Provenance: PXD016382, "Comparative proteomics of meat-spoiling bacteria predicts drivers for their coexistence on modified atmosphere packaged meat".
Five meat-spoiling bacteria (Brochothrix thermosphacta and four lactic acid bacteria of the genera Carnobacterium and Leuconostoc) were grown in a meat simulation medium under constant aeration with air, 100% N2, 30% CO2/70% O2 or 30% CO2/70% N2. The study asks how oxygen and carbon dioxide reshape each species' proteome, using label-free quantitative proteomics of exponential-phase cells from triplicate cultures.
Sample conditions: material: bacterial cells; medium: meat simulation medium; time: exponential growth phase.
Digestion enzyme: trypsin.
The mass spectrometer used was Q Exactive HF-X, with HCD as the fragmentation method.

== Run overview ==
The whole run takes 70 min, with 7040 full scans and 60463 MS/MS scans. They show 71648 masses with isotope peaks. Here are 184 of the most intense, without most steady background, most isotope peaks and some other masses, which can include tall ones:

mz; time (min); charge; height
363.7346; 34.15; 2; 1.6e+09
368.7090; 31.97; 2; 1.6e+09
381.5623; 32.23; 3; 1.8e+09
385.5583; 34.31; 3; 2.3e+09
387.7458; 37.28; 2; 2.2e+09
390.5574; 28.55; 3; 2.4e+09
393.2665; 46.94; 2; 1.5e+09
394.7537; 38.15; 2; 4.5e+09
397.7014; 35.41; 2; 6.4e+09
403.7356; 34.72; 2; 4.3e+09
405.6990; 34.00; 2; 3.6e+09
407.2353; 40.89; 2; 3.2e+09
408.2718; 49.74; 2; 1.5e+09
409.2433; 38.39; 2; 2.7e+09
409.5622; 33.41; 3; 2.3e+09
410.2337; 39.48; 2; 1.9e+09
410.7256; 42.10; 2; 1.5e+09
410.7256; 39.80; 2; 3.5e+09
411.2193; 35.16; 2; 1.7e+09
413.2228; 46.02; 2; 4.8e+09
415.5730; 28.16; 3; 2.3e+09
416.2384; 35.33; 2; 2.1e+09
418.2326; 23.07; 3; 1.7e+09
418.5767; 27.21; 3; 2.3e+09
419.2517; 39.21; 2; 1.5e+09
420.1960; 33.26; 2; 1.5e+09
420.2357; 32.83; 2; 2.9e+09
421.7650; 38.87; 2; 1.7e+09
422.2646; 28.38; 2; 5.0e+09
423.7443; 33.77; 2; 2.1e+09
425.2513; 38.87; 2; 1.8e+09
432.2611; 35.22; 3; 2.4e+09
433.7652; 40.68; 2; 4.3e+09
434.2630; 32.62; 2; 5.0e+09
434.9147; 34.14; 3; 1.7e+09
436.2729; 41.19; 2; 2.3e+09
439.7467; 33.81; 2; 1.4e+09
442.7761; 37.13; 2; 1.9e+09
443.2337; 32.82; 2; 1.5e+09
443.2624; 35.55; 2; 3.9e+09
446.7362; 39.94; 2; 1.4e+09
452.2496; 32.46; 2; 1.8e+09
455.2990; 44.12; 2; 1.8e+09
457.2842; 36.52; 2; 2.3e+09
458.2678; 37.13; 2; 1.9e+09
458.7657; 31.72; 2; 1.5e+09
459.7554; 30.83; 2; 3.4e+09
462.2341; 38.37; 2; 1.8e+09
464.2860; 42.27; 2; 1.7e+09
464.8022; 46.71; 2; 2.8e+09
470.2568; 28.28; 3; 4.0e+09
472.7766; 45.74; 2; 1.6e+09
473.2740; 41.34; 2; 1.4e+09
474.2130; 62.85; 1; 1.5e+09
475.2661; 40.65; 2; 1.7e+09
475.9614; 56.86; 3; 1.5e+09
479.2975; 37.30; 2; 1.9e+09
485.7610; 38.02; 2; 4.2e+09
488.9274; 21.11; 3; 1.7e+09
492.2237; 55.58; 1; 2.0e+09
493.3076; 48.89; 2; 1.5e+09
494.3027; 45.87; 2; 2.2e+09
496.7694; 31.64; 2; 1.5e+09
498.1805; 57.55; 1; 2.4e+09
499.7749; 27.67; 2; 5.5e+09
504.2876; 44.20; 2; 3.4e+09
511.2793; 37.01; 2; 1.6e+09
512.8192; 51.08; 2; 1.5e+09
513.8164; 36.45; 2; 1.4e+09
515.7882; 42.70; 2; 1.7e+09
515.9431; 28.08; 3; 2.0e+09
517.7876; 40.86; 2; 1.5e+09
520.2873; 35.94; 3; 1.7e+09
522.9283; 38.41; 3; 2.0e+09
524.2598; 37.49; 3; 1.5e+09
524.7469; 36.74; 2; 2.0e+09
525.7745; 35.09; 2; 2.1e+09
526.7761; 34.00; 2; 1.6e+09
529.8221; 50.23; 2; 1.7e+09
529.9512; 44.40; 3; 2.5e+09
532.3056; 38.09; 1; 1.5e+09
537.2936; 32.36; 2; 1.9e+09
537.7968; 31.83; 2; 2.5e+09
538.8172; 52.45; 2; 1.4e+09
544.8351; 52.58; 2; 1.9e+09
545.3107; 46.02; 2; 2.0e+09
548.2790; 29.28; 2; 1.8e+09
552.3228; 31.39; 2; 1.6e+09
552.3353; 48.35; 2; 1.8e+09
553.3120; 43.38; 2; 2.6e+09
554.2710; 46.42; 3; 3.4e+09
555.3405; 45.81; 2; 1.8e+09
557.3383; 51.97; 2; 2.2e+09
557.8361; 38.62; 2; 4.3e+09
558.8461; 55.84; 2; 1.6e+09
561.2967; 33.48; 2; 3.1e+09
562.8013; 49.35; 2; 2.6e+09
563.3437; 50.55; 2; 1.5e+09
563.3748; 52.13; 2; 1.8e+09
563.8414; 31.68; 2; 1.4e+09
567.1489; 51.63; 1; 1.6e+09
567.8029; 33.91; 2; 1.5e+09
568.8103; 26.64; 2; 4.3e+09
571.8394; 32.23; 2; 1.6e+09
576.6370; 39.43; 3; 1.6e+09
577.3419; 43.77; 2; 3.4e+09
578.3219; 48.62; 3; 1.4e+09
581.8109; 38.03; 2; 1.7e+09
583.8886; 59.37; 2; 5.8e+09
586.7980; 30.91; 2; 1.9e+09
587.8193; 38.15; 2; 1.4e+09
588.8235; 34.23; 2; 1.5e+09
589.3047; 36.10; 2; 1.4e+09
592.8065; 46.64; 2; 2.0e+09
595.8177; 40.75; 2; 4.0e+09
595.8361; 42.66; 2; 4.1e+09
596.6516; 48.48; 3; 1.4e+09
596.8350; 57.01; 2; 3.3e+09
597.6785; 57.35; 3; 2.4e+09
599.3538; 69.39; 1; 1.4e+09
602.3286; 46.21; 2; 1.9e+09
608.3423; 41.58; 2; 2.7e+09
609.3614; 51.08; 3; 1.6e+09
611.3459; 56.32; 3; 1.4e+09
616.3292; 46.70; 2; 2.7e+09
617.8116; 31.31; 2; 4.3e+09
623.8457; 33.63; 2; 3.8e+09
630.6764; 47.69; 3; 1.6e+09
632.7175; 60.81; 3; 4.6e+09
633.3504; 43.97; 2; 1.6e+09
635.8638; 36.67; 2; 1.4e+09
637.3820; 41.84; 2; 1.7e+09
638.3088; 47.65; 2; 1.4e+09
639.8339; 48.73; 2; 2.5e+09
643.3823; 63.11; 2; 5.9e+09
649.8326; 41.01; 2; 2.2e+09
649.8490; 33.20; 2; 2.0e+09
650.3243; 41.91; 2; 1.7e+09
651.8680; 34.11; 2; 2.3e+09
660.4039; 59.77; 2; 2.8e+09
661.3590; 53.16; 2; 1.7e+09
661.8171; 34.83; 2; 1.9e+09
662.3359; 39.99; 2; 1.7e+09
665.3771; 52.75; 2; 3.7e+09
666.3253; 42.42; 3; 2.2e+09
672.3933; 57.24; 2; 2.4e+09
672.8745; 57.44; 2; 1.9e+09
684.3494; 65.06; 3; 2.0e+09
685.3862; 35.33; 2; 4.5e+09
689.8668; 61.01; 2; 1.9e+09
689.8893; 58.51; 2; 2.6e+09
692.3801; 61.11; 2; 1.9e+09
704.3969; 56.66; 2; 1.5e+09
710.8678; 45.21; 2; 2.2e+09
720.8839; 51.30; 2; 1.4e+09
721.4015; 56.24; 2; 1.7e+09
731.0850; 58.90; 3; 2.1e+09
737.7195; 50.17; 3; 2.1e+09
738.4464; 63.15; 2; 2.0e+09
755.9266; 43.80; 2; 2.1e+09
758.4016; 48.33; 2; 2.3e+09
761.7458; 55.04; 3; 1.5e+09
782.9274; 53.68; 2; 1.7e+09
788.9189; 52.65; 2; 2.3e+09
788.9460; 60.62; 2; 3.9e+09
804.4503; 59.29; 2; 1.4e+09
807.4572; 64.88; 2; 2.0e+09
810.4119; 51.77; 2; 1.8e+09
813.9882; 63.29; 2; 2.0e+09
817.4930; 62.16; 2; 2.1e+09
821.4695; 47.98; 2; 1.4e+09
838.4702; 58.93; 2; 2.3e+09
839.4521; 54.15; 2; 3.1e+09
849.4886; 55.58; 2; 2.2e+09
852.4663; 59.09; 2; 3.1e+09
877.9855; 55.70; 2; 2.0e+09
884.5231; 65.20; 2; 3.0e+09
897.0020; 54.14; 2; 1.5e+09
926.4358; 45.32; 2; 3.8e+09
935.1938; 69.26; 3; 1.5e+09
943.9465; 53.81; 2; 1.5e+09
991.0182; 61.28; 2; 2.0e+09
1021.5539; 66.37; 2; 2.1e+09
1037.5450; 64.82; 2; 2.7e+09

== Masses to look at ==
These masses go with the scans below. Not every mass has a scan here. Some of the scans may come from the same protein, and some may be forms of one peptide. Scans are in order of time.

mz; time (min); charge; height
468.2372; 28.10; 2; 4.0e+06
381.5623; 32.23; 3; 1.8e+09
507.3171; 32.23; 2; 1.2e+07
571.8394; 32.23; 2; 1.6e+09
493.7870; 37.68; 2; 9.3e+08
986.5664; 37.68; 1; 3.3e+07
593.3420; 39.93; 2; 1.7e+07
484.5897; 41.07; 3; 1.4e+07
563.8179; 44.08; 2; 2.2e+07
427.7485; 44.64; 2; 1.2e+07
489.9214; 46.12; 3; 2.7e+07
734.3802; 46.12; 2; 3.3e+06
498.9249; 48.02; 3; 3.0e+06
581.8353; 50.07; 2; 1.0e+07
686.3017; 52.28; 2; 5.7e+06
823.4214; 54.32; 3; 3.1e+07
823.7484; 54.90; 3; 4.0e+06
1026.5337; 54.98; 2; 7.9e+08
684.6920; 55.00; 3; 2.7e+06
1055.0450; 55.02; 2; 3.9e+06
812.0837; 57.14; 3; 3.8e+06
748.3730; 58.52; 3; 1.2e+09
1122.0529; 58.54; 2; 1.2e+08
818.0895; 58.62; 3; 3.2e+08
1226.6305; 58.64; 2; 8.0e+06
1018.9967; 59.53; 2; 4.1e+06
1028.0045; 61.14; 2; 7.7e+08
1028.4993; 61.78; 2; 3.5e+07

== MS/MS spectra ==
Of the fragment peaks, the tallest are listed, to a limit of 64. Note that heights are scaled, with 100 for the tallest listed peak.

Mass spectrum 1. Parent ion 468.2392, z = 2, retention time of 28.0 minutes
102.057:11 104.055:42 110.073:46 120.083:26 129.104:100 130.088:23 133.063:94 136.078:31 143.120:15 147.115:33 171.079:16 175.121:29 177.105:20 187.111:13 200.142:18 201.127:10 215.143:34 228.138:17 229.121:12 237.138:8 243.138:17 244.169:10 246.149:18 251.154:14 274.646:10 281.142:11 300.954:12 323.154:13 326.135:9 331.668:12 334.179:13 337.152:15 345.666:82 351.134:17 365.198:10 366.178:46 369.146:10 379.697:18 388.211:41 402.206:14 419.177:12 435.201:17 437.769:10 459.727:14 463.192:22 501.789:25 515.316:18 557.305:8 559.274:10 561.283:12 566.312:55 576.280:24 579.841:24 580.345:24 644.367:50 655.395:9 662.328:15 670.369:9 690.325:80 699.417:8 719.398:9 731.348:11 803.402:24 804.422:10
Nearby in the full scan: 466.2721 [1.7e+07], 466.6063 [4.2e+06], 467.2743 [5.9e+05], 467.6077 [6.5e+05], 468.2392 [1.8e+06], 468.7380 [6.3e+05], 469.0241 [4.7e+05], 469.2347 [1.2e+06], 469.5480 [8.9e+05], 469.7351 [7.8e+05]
Sequence: MGHHLNIN (prob. 99%)
Explained peaks: 133.063 [y1], 246.149 [y2], 804.422 [y7], 326.135 [b3], 463.192 [b4], 576.280 [b5], 690.325 [b6], 345.666 [b6++], 803.402 [b7], 402.206 [b7++], 228.138 [y2-H2O], 229.121 [y2-NH3], 337.152 [b6-NH3++], 435.201 [a4], 662.328 [a6], 459.727 [precursor-NH3++], 365.198 [internal HLN], 104.055 [immonium M], 110.073 [immonium H]

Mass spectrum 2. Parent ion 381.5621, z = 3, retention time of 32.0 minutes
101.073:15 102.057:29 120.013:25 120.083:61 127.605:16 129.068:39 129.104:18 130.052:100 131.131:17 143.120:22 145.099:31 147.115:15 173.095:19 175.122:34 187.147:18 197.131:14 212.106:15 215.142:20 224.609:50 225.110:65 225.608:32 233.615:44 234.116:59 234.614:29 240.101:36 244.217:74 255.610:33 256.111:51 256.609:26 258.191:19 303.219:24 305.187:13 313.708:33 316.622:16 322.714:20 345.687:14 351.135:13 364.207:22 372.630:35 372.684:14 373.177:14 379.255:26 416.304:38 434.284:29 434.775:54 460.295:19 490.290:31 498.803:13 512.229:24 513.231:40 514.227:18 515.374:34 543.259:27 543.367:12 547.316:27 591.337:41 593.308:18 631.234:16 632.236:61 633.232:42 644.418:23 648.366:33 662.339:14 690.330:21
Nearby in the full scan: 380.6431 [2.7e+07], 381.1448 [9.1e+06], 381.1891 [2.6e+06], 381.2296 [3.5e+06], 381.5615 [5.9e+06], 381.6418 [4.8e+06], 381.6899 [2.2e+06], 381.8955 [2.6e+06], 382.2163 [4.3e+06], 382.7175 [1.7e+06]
Sequence: EQQLEVIKR (prob. 99%)
Explained peaks: 175.122 [y1], 303.219 [y2], 416.304 [y3], 515.374 [y4], 258.191 [y4++], 644.418 [y5], 322.714 [y5++], 379.255 [y6++], 313.708 [y5-H2O++], 434.284 [y7-H2O++], 434.775 [y7-NH3++], 498.803 [y8-NH3++], 240.101 [b2-H2O], 102.057 [a1], 101.073 [immonium Q]

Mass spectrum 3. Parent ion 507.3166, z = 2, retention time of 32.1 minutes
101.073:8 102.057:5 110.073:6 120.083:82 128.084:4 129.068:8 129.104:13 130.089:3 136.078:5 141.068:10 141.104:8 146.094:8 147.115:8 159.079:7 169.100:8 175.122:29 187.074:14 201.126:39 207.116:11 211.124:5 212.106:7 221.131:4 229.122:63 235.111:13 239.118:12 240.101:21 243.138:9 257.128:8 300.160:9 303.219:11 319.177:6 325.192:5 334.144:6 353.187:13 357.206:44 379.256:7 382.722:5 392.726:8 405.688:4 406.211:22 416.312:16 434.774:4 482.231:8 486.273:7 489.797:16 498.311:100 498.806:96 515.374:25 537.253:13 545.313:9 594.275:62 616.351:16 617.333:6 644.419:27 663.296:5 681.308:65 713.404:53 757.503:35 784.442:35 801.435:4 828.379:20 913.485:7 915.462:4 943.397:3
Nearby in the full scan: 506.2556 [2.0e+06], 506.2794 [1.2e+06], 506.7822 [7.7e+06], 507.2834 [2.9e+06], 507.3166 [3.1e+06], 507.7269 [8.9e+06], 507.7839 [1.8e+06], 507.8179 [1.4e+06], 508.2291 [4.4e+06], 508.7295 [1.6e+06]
Compared with scan 2, the neutral mass is about 129.05 Da lighter. The two peak together, so the shorter may have broken off the longer in the ion source. Shared peaks include scan 2's y1, y2, y4, y5 and y6++.
Sequence: QQLEVIKR (prob. 99%)
Explained peaks: 175.122 [y1], 303.219 [y2], 515.374 [y4], 644.419 [y5], 757.503 [y6], 379.256 [y6++], 257.128 [b2], 434.774 [y7-NH3++], 239.118 [b2-H2O], 240.101 [b2-NH3], 353.187 [b3-NH3], 482.231 [b4-NH3], 101.073 [a1], 498.311 [precursor-H2O++], 498.806 [precursor-NH3++], 102.057 [immonium E]

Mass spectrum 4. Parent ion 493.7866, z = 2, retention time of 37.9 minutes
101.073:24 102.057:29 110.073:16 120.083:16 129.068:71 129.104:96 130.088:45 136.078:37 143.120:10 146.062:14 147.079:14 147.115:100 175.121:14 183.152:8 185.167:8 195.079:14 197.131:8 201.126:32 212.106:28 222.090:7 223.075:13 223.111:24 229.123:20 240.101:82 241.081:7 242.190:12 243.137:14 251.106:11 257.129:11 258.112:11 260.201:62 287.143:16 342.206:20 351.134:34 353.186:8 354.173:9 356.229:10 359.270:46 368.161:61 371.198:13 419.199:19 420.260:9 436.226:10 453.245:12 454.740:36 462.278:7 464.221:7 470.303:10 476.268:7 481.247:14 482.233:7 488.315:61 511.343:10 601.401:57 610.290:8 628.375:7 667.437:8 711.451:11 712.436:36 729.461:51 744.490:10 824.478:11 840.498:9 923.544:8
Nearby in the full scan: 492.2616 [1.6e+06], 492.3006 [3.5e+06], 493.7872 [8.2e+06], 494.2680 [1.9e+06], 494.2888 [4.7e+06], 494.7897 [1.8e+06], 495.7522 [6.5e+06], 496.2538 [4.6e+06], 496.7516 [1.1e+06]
Compared with scan 2, this peptide measures about 156.11 Da lighter. Moved by the same mass: that scan's y2 to 147.115 (y1 here), y3 to 260.201 (y2 here), y4 to 359.270 (y3 here), y5 to 488.315 (y4 here).
Sequence: EQQLEVIK (prob. 99%)
Explained peaks: 147.115 [y1], 260.201 [y2], 359.270 [y3], 488.315 [y4], 601.401 [y5], 729.461 [y6], 258.112 [b2], 129.104 [y1-H2O], 130.088 [y1-NH3], 242.190 [y2-H2O], 470.303 [y4-H2O], 711.451 [y6-H2O], 712.436 [y6-NH3], 356.229 [y6-H2O++], 840.498 [y7-NH3], 420.260 [y7-H2O++], 240.101 [b2-H2O], 368.161 [b3-H2O], 481.247 [b4-H2O], 482.233 [b4-NH3], 610.290 [b5-H2O], 102.057 [a1], 201.126 [internal EV-CO], 229.123 [internal EV], 243.137 [internal LE], 257.129 [internal QQ], 342.206 [internal LEV], 353.186 [internal QLE-H2O], 371.198 [internal QLE], 101.073 [immonium Q]

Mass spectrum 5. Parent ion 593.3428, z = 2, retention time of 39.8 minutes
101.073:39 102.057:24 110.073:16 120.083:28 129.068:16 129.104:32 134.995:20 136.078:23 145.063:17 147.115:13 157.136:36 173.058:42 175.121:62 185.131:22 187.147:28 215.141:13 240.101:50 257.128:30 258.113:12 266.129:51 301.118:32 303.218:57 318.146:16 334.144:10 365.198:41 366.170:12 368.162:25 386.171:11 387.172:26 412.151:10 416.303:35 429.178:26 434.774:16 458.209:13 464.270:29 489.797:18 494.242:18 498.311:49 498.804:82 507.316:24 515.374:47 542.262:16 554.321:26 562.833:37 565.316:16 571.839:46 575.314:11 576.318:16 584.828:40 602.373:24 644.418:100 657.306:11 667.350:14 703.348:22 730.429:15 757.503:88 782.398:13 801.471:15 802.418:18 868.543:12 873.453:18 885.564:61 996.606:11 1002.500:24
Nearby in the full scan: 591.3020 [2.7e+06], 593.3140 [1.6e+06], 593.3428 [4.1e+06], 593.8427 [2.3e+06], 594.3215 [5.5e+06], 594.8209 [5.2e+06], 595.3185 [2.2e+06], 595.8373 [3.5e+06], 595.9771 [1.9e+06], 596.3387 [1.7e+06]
Against scan 2, this peptide measures about 43.01 Da heavier. Recurring here: scan 2's y1, y2, y3, y4 and y5.
Sequence: (+43.01)-EQQLEVIKR (prob. 90%)
Explained peaks: 175.121 [y1], 303.218 [y2], 416.303 [y3], 515.374 [y4], 644.418 [y5], 757.503 [y6], 885.564 [y7], 507.316 [y8++], 173.058 [b1], 301.118 [b2], 429.178 [b3], 542.262 [b4], 868.543 [y7-NH3], 434.774 [y7-NH3++], 996.606 [y8-NH3], 498.311 [y8-H2O++], 498.804 [y8-NH3++], 412.151 [b3-NH3], 145.063 [a1], 584.828 [precursor-NH3++], 257.128 [internal QQ], 101.073 [immonium Q], 102.057 [immonium E]

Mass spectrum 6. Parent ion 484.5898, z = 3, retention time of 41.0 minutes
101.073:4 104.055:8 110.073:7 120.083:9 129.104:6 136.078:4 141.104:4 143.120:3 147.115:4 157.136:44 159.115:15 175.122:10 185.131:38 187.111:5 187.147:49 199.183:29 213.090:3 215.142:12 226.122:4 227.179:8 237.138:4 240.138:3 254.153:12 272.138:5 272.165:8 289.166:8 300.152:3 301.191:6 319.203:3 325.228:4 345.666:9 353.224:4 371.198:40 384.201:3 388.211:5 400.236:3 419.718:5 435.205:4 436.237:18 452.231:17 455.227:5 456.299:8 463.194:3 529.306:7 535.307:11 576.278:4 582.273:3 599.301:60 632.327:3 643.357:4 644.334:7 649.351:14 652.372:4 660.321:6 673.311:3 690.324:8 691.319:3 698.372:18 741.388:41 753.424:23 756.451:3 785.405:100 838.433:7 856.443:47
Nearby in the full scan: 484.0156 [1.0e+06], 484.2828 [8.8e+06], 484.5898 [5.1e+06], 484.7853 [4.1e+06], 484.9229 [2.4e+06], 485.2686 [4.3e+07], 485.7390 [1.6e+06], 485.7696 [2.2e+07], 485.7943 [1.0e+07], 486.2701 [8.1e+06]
Against scan 1, this peptide measures about 516.28 Da heavier. The peaks in common include scan 1's b4, b5, b6 and b6++. Shifted by that mass: that scan's y1 to 649.351 (y5 here).
Sequence: MGHHLNINVFNR (prob. 90%)
Explained peaks: 175.122 [y1], 289.166 [y2], 436.237 [y3], 535.307 [y4], 649.351 [y5], 463.194 [b4], 576.278 [b5], 690.324 [b6], 345.666 [b6++], 272.138 [y2-NH3], 632.327 [y5-NH3], 785.405 [b7-H2O], 104.055 [immonium M], 110.073 [immonium H], 120.083 [immonium F]
Probable second peptide in the scan: IASVFYNR, charge 2, m/z 485.27; its peaks: 185.131 [b2], 272.165 [b3], 452.231 [y3], 599.301 [y4], 698.372 [y5], 856.443 [y7]

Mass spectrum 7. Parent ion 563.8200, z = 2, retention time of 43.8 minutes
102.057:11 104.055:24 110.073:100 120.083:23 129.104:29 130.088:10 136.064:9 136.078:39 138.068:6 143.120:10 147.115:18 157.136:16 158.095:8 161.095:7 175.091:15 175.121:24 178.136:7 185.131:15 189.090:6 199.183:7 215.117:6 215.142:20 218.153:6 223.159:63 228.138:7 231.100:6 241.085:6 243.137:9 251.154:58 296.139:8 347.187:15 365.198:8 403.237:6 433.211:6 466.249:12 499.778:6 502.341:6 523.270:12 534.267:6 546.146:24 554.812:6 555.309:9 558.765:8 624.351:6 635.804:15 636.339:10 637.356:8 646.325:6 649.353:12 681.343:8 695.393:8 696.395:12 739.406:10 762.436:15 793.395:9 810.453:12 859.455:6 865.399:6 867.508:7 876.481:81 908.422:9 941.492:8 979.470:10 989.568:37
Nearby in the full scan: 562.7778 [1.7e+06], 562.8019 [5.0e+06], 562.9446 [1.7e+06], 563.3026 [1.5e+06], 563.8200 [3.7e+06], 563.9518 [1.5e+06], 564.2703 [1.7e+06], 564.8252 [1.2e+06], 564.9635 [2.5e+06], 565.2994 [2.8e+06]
Compared with scan 6, the neutral mass is about 325.12 Da lighter. The peaks in common include scan 6's y1 and y5. Moved by the same mass: that scan's b5 to 251.154 (b2 here), b6 to 365.198 (b3 here).
Sequence: HLNINVFNR (prob. 99%)
Explained peaks: 175.121 [y1], 649.353 [y5], 762.436 [y6], 876.481 [y7], 989.568 [y8], 251.154 [b2], 365.198 [b3], 158.095 [y1-NH3], 859.455 [y7-NH3], 347.187 [b3-H2O], 223.159 [a2], 554.812 [precursor-H2O++], 555.309 [precursor-NH3++], 228.138 [internal LN], 110.073 [immonium H], 120.083 [immonium F]

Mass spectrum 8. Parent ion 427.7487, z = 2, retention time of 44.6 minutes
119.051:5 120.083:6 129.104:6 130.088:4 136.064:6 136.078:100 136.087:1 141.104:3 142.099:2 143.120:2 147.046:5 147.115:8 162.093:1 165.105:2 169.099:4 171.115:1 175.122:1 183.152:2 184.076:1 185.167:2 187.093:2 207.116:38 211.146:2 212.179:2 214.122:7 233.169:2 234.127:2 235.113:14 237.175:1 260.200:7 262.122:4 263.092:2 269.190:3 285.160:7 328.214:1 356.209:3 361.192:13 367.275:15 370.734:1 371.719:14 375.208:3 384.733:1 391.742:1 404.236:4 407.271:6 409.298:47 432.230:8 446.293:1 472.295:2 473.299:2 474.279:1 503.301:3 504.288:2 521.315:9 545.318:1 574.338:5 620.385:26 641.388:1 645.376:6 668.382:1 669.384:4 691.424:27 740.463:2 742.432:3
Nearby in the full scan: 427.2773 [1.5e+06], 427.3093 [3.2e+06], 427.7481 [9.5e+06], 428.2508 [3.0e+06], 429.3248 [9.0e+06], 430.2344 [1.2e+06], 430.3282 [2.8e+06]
Sequence: YAVNFIK (prob. 99%)
Explained peaks: 147.115 [y1], 260.200 [y2], 407.271 [y3], 521.315 [y4], 620.385 [y5], 691.424 [y6], 235.113 [b2], 129.104 [y1-H2O], 130.088 [y1-NH3], 503.301 [y4-H2O], 504.288 [y4-NH3], 207.116 [a2], 143.120 [internal AV-CO], 171.115 [internal AV], 214.122 [internal VN], 234.127 [internal NF-CO], 262.122 [internal NF], 285.160 [internal AVN], 361.192 [internal VNF], 375.208 [internal NFI], 432.230 [internal AVNF], 474.279 [internal VNFI], 120.083 [immonium F], 136.078 [immonium Y]

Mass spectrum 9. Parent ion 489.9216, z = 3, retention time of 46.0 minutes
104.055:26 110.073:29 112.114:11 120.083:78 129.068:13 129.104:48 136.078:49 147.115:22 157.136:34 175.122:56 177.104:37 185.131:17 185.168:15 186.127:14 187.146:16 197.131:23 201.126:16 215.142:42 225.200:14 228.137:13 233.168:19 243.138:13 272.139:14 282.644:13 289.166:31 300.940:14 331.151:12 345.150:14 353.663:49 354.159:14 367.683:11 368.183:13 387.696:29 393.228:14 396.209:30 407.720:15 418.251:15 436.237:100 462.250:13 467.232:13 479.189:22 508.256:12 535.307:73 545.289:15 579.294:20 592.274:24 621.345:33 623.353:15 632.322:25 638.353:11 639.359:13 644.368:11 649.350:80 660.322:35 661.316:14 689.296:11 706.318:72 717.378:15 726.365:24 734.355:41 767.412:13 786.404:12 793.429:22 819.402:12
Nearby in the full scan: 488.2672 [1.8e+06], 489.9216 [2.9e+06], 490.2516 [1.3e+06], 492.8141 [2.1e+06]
Against scan 6, the neutral mass is about 16.00 Da heavier. Recurring here: that scan's y1, y2, y3, y4 and y5. Shifted by that mass, divided by the ion's charge: that scan's b4 to 479.189, b5 to 592.274, b6 to 706.318, b6++ to 353.663.
Sequence: M(+15.99)GHHLNINVFNR (prob. 98%)
Explained peaks: 175.122 [y1], 289.166 [y2], 436.237 [y3], 535.307 [y4], 649.350 [y5], 479.189 [b4], 592.274 [b5], 706.318 [b6], 353.663 [b6++], 819.402 [b7], 467.232 [b8++], 272.139 [y2-NH3], 632.322 [y5-NH3], 689.296 [b6-NH3], 345.150 [b6-NH3++], 228.137 [internal LN], 104.055 [immonium M], 110.073 [immonium H], 120.083 [immonium F]

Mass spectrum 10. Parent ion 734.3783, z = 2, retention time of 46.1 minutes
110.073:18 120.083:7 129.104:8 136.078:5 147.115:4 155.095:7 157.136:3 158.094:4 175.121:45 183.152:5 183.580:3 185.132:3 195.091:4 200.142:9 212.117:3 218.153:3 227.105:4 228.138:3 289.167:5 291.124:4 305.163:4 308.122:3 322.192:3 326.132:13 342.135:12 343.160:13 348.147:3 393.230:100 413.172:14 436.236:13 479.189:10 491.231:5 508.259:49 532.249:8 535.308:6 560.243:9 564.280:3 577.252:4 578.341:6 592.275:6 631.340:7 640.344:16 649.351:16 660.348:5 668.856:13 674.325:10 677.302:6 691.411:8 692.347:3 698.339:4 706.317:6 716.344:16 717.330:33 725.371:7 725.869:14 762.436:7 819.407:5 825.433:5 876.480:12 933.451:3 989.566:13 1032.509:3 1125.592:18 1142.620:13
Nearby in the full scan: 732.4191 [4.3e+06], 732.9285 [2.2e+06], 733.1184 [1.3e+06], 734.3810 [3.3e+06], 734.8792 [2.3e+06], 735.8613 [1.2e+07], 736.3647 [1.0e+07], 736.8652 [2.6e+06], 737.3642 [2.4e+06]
The same neutral mass as scan 9, at another charge and at about the same time. A modification may sit on another residue here, which would move the fragments between the two sites. Recurring here: scan 9's b5, b6, b7, y1, y2, y3, y4 and y5.
Sequence: MGHH(+15.99)LNINVFNR (prob. 99%)
Explained peaks: 175.121 [y1], 289.167 [y2], 436.236 [y3], 535.308 [y4], 649.351 [y5], 762.436 [y6], 876.480 [y7], 989.566 [y8], 1142.620 [y9], 640.344 [y10++], 668.856 [y11++], 326.132 [b3], 479.189 [b4], 592.275 [b5], 706.317 [b6], 819.407 [b7], 933.451 [b8], 1032.509 [b9], 158.094 [y1-NH3], 1125.592 [y9-NH3], 660.348 [y11-NH3++], 308.122 [b3-H2O], 564.280 [a5], 725.371 [precursor-H2O++], 725.869 [precursor-NH3++], 348.147 [internal GHH(+15.99)], 110.073 [immonium H], 120.083 [immonium F]

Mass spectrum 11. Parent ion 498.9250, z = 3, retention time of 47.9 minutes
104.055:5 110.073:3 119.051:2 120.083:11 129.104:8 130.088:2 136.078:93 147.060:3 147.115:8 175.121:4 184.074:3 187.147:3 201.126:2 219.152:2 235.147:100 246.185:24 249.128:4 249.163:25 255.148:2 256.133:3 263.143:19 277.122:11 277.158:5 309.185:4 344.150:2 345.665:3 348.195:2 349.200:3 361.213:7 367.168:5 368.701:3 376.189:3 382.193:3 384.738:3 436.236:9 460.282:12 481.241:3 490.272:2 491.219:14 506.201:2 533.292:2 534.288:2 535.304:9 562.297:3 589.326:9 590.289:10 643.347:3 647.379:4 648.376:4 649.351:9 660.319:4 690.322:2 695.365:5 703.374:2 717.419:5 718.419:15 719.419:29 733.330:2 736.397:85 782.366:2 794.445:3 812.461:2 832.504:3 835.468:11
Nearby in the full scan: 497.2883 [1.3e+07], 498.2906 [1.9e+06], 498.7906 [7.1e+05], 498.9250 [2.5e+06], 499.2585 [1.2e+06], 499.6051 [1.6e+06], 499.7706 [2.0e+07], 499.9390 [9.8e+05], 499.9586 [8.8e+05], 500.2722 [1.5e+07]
Sequence: (+43.01)-MGHHLNINVFNR (prob. 30%)
Explained peaks: 175.121 [y1], 436.236 [y3], 535.304 [y4], 649.351 [y5], 506.201 [b4], 733.330 [b6], 367.168 [b6++], 147.060 [a1], 104.055 [immonium M], 110.073 [immonium H], 120.083 [immonium F]

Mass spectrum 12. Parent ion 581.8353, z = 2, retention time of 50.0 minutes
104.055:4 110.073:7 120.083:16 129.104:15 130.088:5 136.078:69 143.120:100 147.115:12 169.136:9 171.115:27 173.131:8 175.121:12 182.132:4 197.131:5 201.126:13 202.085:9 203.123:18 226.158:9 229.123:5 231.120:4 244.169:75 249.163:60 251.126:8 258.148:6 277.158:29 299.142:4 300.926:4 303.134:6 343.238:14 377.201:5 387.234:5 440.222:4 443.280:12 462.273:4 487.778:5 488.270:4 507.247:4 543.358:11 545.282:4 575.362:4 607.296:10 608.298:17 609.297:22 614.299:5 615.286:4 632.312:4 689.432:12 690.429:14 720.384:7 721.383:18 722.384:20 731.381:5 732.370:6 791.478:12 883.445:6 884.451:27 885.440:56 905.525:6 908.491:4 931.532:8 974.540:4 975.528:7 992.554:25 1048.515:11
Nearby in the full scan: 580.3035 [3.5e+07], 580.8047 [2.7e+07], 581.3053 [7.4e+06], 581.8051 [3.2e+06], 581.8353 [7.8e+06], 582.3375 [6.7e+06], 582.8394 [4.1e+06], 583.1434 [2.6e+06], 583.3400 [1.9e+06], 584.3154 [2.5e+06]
Sequence: GISNTFSIVPK (prob. 99%)
Explained peaks: 147.115 [y1], 244.169 [y2], 343.238 [y3], 543.358 [y5], 690.429 [y6], 791.478 [y7], 905.525 [y8], 992.554 [y9], 171.115 [b2], 258.148 [b3], 129.104 [y1-H2O], 130.088 [y1-NH3], 226.158 [y2-H2O], 387.234 [y7-H2O++], 974.540 [y9-H2O], 975.528 [y9-NH3], 487.778 [y9-H2O++], 488.270 [y9-NH3++], 143.120 [a2], 303.134 [internal SNT], 120.083 [immonium F]

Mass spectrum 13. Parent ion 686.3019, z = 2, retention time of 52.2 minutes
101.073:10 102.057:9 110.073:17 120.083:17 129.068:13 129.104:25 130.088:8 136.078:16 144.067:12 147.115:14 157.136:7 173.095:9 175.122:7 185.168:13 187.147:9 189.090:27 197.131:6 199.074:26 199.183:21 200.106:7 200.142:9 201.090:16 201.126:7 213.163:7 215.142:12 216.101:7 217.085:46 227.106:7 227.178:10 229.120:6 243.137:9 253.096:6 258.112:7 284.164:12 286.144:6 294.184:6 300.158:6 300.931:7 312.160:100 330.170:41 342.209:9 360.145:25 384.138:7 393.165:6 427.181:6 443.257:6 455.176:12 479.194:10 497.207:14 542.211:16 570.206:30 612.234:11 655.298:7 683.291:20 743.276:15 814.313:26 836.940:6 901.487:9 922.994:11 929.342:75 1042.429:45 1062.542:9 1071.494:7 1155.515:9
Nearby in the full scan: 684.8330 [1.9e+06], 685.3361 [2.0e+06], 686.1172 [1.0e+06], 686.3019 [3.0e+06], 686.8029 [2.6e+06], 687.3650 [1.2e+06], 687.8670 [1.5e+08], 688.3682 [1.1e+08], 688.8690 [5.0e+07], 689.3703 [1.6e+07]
Sequence: DTLLDAMDHPED (prob. 99%)
Explained peaks: 360.145 [y3], 497.207 [y4], 612.234 [y5], 743.276 [y6], 814.313 [y7], 929.342 [y8], 1042.429 [y9], 1155.515 [y10], 217.085 [b2], 330.170 [b3], 443.257 [b4], 479.194 [y4-H2O], 199.074 [b2-H2O], 312.160 [b3-H2O], 189.090 [a2], 187.147 [internal TL-CO], 197.131 [internal TL-H2O], 199.183 [internal LL-CO], 201.126 [internal LD-CO], 215.142 [internal TL], 227.106 [internal PE], 227.178 [internal LL], 229.120 [internal LD], 253.096 [internal DH], 300.158 [internal LDA], 342.209 [internal LLD], 384.138 [internal MDH], 455.176 [internal AMDH], 102.057 [immonium E], 110.073 [immonium H]

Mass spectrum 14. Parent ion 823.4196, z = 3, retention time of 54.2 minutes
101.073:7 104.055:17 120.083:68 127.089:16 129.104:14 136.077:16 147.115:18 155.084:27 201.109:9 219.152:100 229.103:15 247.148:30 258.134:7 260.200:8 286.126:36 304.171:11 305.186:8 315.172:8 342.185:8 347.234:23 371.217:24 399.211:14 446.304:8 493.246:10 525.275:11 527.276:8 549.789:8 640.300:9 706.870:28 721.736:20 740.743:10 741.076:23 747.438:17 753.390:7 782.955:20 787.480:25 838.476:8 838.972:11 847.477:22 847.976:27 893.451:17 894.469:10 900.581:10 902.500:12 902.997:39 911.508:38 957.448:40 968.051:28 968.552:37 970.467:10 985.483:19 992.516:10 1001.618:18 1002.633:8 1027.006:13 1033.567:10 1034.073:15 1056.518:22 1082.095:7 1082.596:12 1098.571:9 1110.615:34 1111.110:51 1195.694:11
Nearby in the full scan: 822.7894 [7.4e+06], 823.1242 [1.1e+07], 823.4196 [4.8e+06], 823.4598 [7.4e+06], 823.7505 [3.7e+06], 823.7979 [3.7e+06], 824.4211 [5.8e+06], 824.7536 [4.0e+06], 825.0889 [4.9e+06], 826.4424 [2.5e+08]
Sequence: ALGREENSQISNLVGM(+15.99)LDGYSAK (prob. 90%)
Explained peaks: 147.115 [y1], 305.186 [y3], 525.275 [y5], 640.300 [y6], 753.390 [y7], 957.448 [y9], 1056.518 [y10], 985.483 [b9], 493.246 [b9++], 1098.571 [b10], 549.789 [b10++], 706.870 [b13++], 129.104 [y1-H2O], 893.451 [y9-CH4SO], 992.516 [y10-CH4SO], 101.073 [immonium Q], 104.055 [immonium M], 136.077 [immonium Y]

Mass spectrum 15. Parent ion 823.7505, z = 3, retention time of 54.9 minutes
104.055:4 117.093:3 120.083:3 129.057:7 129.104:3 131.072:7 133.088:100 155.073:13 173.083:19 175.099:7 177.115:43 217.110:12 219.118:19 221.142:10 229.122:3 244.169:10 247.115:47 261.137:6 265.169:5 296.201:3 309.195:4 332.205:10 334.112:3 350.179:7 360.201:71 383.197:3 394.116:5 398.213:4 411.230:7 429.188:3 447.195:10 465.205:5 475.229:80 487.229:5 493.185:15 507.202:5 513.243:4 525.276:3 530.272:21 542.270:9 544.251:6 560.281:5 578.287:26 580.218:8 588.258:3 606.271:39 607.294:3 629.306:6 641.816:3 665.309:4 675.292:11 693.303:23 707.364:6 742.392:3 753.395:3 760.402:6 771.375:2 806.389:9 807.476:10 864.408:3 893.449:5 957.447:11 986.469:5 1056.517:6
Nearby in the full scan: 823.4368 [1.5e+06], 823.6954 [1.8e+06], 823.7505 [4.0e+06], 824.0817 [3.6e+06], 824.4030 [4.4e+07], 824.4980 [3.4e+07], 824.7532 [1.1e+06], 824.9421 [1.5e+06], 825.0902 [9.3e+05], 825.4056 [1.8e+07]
Relative to scan 14, this peptide measures about 0.99 Da heavier. Shared peaks include that scan's y5, y7, y9 and y10. Moved by the same mass, divided by the ion's charge: that scan's b9 to 986.469, b13++ to 707.364.
Sequence: ALGREEN(+0.98)SQISNLVGM(+15.99)LDGYSAK (prob. 55%)
Explained peaks: 525.276 [y5], 753.395 [y7], 957.447 [y9], 1056.517 [y10], 742.392 [y14++], 771.375 [b7], 986.469 [b9], 707.364 [b13++], 129.104 [y1-H2O], 893.449 [y9-CH4SO], 641.816 [b12-H2O++], 104.055 [immonium M]

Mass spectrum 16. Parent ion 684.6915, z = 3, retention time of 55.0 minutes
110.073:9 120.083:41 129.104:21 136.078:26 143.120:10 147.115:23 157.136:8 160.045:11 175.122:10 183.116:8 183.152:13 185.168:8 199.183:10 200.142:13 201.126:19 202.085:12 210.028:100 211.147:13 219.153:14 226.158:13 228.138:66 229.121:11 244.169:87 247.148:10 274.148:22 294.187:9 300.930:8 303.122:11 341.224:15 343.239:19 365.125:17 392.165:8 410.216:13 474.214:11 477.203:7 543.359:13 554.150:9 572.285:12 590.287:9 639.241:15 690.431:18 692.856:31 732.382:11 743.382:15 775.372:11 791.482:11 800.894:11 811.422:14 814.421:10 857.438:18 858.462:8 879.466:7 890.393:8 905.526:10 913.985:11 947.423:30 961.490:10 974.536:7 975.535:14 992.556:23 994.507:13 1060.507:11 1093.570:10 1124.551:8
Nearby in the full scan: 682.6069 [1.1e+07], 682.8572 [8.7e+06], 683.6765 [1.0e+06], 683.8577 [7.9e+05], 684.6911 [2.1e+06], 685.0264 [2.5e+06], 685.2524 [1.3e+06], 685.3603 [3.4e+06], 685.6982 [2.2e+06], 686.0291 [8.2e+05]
Compared with scan 12, this peptide measures about 889.40 Da heavier. The peaks in common include scan 12's y1, y2, y3, y5, y6, y7, y8 and y9. Shifted by that mass: that scan's b2 to 1060.507 (b10 here).
Sequence: LPYSEGQDGISNTFSIVPK (prob. 99%)
Explained peaks: 147.115 [y1], 244.169 [y2], 343.239 [y3], 543.359 [y5], 690.431 [y6], 791.482 [y7], 905.526 [y8], 992.556 [y9], 211.147 [b2], 590.287 [b5], 775.372 [b7], 890.393 [b8], 947.423 [b9], 1060.507 [b10], 129.104 [y1-H2O], 226.158 [y2-H2O], 974.536 [y9-H2O], 975.535 [y9-NH3], 572.285 [b5-H2O], 183.152 [a2], 477.203 [internal PYSE], 120.083 [immonium F], 136.078 [immonium Y]

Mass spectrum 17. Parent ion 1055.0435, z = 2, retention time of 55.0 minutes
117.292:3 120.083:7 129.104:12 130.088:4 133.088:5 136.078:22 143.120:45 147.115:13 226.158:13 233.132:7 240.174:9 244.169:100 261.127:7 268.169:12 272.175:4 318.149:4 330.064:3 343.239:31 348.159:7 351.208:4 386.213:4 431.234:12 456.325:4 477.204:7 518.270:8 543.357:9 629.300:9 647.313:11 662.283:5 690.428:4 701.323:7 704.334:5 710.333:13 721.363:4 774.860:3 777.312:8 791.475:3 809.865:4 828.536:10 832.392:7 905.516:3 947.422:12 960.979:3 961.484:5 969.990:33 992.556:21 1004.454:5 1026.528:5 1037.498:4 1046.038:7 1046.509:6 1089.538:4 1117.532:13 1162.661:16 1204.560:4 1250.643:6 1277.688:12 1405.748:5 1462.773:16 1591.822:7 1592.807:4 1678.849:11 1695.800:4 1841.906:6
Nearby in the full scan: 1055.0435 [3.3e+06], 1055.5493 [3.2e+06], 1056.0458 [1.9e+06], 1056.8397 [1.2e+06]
Compared with scan 16, this peptide measures about 57.02 Da heavier. Recurring here: that scan's y1, y2, y3, y5, y6, y7, y8 and y9. Shifted by that mass: that scan's b2 to 268.169, b5 to 647.313, b7 to 832.392, b8 to 947.422, b9 to 1004.454.
Sequence: (+57.02)-LPYSEGQDGISNTFSIVPK (prob. 85%)
Explained peaks: 147.115 [y1], 244.169 [y2], 343.239 [y3], 456.325 [y4], 543.357 [y5], 690.428 [y6], 791.475 [y7], 905.516 [y8], 992.556 [y9], 1162.661 [y11], 1277.688 [y12], 1405.748 [y13], 1462.773 [y14], 1591.822 [y15], 1678.849 [y16], 1841.906 [y17], 969.990 [y18++], 268.169 [b2], 431.234 [b3], 518.270 [b4], 647.313 [b5], 704.334 [b6], 832.392 [b7], 947.422 [b8], 1004.454 [b9], 1117.532 [b10], 1204.560 [b11], 129.104 [y1-H2O], 130.088 [y1-NH3], 226.158 [y2-H2O], 960.979 [y18-H2O++], 961.484 [y18-NH3++], 629.300 [b5-H2O], 143.120 [a1], 240.174 [a2], 1089.538 [a10], 1046.038 [precursor-H2O++], 233.132 [internal PY-CO], 261.127 [internal PY], 348.159 [internal PYS], 477.204 [internal PYSE], 662.283 [internal PYSEGQ], 120.083 [immonium F], 136.078 [immonium Y]

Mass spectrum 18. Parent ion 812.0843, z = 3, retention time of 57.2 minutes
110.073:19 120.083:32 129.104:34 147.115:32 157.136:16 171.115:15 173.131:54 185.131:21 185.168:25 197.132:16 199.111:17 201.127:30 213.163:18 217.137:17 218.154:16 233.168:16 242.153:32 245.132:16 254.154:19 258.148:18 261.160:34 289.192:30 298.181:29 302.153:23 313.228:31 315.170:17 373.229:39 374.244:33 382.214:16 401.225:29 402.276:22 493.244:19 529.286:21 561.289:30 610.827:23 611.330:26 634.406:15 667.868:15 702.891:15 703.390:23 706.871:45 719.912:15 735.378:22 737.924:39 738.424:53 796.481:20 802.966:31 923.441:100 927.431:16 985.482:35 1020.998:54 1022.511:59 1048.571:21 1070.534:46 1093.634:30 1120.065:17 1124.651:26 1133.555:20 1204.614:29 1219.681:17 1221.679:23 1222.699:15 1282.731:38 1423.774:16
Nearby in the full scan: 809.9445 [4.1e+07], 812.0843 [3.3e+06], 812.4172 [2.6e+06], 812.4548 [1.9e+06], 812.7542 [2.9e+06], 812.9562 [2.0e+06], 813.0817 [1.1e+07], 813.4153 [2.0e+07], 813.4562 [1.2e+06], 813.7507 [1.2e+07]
Sequence: ALGREENSQISNLVGMLD(-18.01)GYSAK (prob. 20%) or ALGREENSQISNLVGMLDGYS(-18.01)AK (prob. 15%)
Explained peaks under the best match: 147.115 [y1], 218.154 [y2], 735.378 [y7], 923.441 [y9], 1022.511 [y10], 185.131 [b2], 242.153 [b3], 985.482 [b9], 493.244 [b9++], 706.871 [b13++], 129.104 [y1-H2O], 201.127 [y2-NH3], 157.136 [a2], 315.170 [internal ISN], 401.225 [internal LVGM]

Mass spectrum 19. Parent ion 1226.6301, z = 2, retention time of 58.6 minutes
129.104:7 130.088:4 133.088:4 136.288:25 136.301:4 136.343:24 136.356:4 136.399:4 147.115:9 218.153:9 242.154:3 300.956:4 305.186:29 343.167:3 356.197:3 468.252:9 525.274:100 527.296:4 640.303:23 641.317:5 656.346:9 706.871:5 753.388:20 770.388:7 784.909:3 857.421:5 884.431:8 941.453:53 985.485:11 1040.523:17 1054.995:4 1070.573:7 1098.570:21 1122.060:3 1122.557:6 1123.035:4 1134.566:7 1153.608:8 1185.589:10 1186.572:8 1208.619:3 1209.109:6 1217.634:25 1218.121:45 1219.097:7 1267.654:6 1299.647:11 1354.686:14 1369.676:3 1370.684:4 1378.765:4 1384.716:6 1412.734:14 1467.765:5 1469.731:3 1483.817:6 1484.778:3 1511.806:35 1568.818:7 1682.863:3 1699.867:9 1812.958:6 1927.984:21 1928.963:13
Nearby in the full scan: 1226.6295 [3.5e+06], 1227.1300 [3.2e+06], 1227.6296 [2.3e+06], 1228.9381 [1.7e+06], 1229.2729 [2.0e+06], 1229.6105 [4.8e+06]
Against scan 14, this peptide measures about 15.99 Da lighter. Recurring here: scan 14's b9, b10, b13++, y1, y3, y5, y6 and y7. Shifted by that mass: scan 14's y9 to 941.453, y10 to 1040.523.
Sequence: ALGREENSQISNLVGMLDGYSAK (prob. 99%)
Explained peaks: 147.115 [y1], 218.153 [y2], 305.186 [y3], 468.252 [y4], 525.274 [y5], 640.303 [y6], 753.388 [y7], 884.431 [y8], 941.453 [y9], 1040.523 [y10], 1153.608 [y11], 1267.654 [y12], 1354.686 [y13], 1467.765 [y14], 1682.863 [y16], 1134.566 [y21++], 242.154 [b3], 527.296 [b5], 656.346 [b6], 770.388 [b7], 857.421 [b8], 985.485 [b9], 1098.570 [b10], 1299.647 [b12], 1412.734 [b13], 706.871 [b13++], 1511.806 [b14], 1568.818 [b15], 784.909 [b15++], 1699.867 [b16], 1812.958 [b17], 1927.984 [b18], 129.104 [y1-H2O], 130.088 [y1-NH3], 641.317 [b12-H2O++], 1070.573 [a10], 1218.121 [precursor-NH3++]

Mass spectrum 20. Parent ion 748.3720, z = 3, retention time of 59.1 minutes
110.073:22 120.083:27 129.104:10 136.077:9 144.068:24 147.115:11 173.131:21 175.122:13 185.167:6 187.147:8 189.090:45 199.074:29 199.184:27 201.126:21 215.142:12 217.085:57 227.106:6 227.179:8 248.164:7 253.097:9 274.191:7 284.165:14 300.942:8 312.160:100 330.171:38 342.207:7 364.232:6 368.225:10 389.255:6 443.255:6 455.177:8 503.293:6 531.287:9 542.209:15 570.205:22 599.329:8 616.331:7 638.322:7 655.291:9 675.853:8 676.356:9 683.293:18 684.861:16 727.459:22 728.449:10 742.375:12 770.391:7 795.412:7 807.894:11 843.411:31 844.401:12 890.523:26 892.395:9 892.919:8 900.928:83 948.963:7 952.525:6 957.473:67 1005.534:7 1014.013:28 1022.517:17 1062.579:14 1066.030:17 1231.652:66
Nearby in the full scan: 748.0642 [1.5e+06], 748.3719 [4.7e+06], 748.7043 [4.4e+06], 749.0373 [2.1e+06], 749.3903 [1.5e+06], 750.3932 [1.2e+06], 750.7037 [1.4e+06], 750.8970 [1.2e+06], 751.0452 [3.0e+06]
Against scan 13, this peptide measures about 871.50 Da heavier. The peaks in common include that scan's b2, b3 and b4. Moved by the same mass: that scan's y3 to 1231.652 (y10 here).
Sequence: DTLLDAMDHPEDYPQLTIR (prob. 99%)
Explained peaks: 175.122 [y1], 389.255 [y3], 727.459 [y6], 364.232 [y6++], 890.523 [y7], 1231.652 [y10], 616.331 [y10++], 684.861 [y11++], 742.375 [y12++], 807.894 [y13++], 843.411 [y14++], 900.928 [y15++], 957.473 [y16++], 1014.013 [y17++], 217.085 [b2], 330.171 [b3], 443.255 [b4], 675.853 [y11-H2O++], 948.963 [y16-NH3++], 199.074 [b2-H2O], 312.160 [b3-H2O], 189.090 [a2], 187.147 [internal TL-CO], 199.184 [internal LL-CO], 215.142 [internal TL], 227.106 [internal PE], 227.179 [internal LL], 253.097 [internal DH], 342.207 [internal LLD], 455.177 [internal AMDH], 110.073 [immonium H], 136.077 [immonium Y], 676.356 [y11-H2O++ isotope]

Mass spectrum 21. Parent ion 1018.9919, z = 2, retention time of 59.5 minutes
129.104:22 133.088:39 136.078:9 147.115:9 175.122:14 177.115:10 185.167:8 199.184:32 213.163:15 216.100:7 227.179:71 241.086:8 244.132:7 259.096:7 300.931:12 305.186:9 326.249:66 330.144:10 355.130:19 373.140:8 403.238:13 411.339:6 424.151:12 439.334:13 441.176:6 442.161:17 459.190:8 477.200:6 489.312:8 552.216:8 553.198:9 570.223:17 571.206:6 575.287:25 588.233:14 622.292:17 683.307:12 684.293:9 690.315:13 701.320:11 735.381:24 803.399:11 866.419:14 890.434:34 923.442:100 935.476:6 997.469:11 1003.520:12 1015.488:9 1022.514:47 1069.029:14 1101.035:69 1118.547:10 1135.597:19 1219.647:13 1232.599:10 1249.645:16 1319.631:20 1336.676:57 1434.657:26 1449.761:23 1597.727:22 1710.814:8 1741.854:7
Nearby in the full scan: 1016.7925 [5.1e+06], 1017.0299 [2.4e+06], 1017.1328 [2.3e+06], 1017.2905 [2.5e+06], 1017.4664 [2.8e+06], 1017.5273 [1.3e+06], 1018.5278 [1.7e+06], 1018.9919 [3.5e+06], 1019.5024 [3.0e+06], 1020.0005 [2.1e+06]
Sequence: EENSQISNLVGMLD(-18.01)GYSAK (prob. 85%)
Explained peaks: 147.115 [y1], 305.186 [y3], 622.292 [y6], 735.381 [y7], 866.419 [y8], 923.442 [y9], 1022.514 [y10], 1135.597 [y11], 1249.645 [y12], 1336.676 [y13], 1449.761 [y14], 259.096 [b2], 373.140 [b3], 588.233 [b5], 701.320 [b6], 1015.488 [b9], 129.104 [y1-H2O], 241.086 [b2-H2O], 355.130 [b3-H2O], 442.161 [b4-H2O], 570.223 [b5-H2O], 571.206 [b5-NH3], 683.307 [b6-H2O], 684.293 [b6-NH3], 997.469 [b9-H2O], 185.167 [internal LV-CO], 213.163 [internal LV], 216.100 [internal SQ], 330.144 [internal NSQ], 459.190 [internal ENSQ], 136.078 [immonium Y]

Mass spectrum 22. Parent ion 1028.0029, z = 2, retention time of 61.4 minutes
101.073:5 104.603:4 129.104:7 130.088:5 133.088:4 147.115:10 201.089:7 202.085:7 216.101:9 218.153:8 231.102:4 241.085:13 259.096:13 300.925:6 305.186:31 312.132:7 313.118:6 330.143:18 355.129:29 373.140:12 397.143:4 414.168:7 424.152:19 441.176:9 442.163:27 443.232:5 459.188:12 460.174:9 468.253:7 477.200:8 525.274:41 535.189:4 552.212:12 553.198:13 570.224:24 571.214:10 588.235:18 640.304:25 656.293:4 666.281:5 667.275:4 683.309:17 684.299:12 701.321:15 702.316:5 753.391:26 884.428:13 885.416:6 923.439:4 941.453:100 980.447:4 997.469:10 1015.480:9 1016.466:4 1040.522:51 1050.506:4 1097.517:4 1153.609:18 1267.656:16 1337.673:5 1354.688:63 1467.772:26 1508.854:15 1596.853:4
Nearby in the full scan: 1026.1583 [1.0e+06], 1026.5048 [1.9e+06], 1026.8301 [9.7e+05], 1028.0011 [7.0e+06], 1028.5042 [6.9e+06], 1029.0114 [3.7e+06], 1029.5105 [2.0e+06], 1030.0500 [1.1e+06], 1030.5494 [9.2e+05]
Against scan 21, this peptide measures about 18.02 Da heavier. Shared peaks include that scan's b2, b3, b5, b6, b9, y1 and y3. Shifted by that mass: that scan's y6 to 640.304, y7 to 753.391, y8 to 884.428, y9 to 941.453, y10 to 1040.522.
Sequence: EENSQISNLVGMLDGYSAK (prob. 99%)
Explained peaks: 147.115 [y1], 218.153 [y2], 305.186 [y3], 468.253 [y4], 525.274 [y5], 640.304 [y6], 753.391 [y7], 884.428 [y8], 941.453 [y9], 1040.522 [y10], 1153.609 [y11], 1267.656 [y12], 1354.688 [y13], 1467.772 [y14], 259.096 [b2], 373.140 [b3], 460.174 [b4], 588.235 [b5], 701.321 [b6], 1015.480 [b9], 129.104 [y1-H2O], 130.088 [y1-NH3], 923.439 [y9-H2O], 241.085 [b2-H2O], 355.129 [b3-H2O], 442.163 [b4-H2O], 570.224 [b5-H2O], 683.309 [b6-H2O], 684.299 [b6-NH3], 997.469 [b9-H2O], 1097.517 [b10-NH3], 231.102 [a2], 202.085 [internal NS], 216.101 [internal SQ], 312.132 [internal NSQ-H2O], 330.143 [internal NSQ], 443.232 [internal NSQI], 459.188 [internal ENSQ], 101.073 [immonium Q]

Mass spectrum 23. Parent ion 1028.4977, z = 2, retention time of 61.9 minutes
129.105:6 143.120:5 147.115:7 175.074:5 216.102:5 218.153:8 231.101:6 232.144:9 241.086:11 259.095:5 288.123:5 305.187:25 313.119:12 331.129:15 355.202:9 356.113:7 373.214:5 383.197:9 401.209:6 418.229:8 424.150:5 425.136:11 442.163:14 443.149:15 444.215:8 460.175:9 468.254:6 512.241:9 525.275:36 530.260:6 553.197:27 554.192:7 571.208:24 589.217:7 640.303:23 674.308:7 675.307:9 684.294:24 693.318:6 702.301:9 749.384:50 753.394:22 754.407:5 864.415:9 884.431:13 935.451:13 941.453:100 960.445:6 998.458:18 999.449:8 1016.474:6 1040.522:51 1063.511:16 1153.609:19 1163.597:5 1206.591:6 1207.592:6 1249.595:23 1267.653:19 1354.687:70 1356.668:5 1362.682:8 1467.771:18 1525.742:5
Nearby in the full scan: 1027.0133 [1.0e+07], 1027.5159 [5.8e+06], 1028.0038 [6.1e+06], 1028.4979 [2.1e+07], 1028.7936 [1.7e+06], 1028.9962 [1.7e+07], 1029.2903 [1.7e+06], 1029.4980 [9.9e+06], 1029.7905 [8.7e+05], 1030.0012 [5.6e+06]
Relative to scan 22, the neutral mass is about 0.99 Da heavier. The peaks in common include scan 22's y7, y8, y9, y10, y11, y12, y13 and y14. Moved by the same mass: scan 22's b5 to 589.217, b6 to 702.301, b9 to 1016.474.
Sequence: EENSQ(+0.98)ISNLVGMLDGYSAK (prob. 65%) or EEN(+0.98)SQISNLVGMLDGYSAK (prob. 35%)
Explained peaks under the best match: 147.115 [y1], 218.153 [y2], 305.187 [y3], 468.254 [y4], 525.275 [y5], 640.303 [y6], 753.394 [y7], 884.431 [y8], 941.453 [y9], 1040.522 [y10], 1153.609 [y11], 1267.653 [y12], 1354.687 [y13], 1467.771 [y14], 259.095 [b2], 460.175 [b4], 589.217 [b5], 702.301 [b6], 1016.474 [b9], 129.105 [y1-H2O], 241.086 [b2-H2O], 356.113 [b3-NH3], 442.163 [b4-H2O], 443.149 [b4-NH3], 571.208 [b5-H2O], 684.294 [b6-H2O], 998.458 [b9-H2O], 999.449 [b9-NH3], 231.101 [a2], 674.308 [a6], 313.119 [internal ENS-H2O], 331.129 [internal ENS], 444.215 [internal NSQ(+0.98)I]

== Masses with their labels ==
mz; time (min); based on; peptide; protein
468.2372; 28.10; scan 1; MGHHLNIN; pflB
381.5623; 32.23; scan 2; EQQLEVIKR; pflB
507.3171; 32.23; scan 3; QQLEVIKR; pflB
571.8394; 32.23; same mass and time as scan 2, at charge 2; EQQLEVIKR; pflB
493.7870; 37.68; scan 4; EQQLEVIK; pflB
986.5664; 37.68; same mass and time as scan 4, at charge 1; EQQLEVIK; pflB
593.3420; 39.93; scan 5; (+43.01)-EQQLEVIKR; pflB
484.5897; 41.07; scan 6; MGHHLNINVFNR; pflB
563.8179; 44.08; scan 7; HLNINVFNR; pflB
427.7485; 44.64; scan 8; YAVNFIK; pflB
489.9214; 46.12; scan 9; M(+15.99)GHHLNINVFNR; pflB
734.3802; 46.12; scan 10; MGHH(+15.99)LNINVFNR; pflB
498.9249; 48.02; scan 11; (+43.01)-MGHHLNINVFNR (only a guess); pflB, if the peptide is right
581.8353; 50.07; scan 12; GISNTFSIVPK; pflB
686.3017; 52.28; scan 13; DTLLDAMDHPED; pflB
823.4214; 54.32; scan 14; ALGREENSQISNLVGM(+15.99)LDGYSAK; pflB
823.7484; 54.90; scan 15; ALGREEN(+0.98)SQISNLVGM(+15.99)LDGYSAK (uncertain); pflB, if the peptide is right
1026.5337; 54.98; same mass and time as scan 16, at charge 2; LPYSEGQDGISNTFSIVPK; pflB
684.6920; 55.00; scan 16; LPYSEGQDGISNTFSIVPK; pflB
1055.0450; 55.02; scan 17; (+57.02)-LPYSEGQDGISNTFSIVPK; pflB
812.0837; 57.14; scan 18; ALGREENSQISNLVGMLD(-18.01)GYSAK (only a guess); pflB, if the peptide is right
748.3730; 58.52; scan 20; DTLLDAMDHPEDYPQLTIR; pflB
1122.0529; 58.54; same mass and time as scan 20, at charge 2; DTLLDAMDHPEDYPQLTIR; pflB
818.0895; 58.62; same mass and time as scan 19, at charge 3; ALGREENSQISNLVGMLDGYSAK; pflB
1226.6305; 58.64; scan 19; ALGREENSQISNLVGMLDGYSAK; pflB
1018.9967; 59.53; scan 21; EENSQISNLVGMLD(-18.01)GYSAK; pflB
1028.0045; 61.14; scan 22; EENSQISNLVGMLDGYSAK; pflB
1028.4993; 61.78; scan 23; EENSQ(+0.98)ISNLVGMLDGYSAK (site uncertain); pflB

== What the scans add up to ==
- Scans 1, 2, 3, 4, 5, 6, 7, 8, 9, 10, 12, 13, 14, 16, 17, 19, 20, 21, 22 and 23: 13 peptides of Formate acetyltransferase (pflB, A0A2X0QM41). These scans cover residues 655-727, 731-737 and 741-749 of its 755 residues. Scans 11, 15 and 18 may belong here too.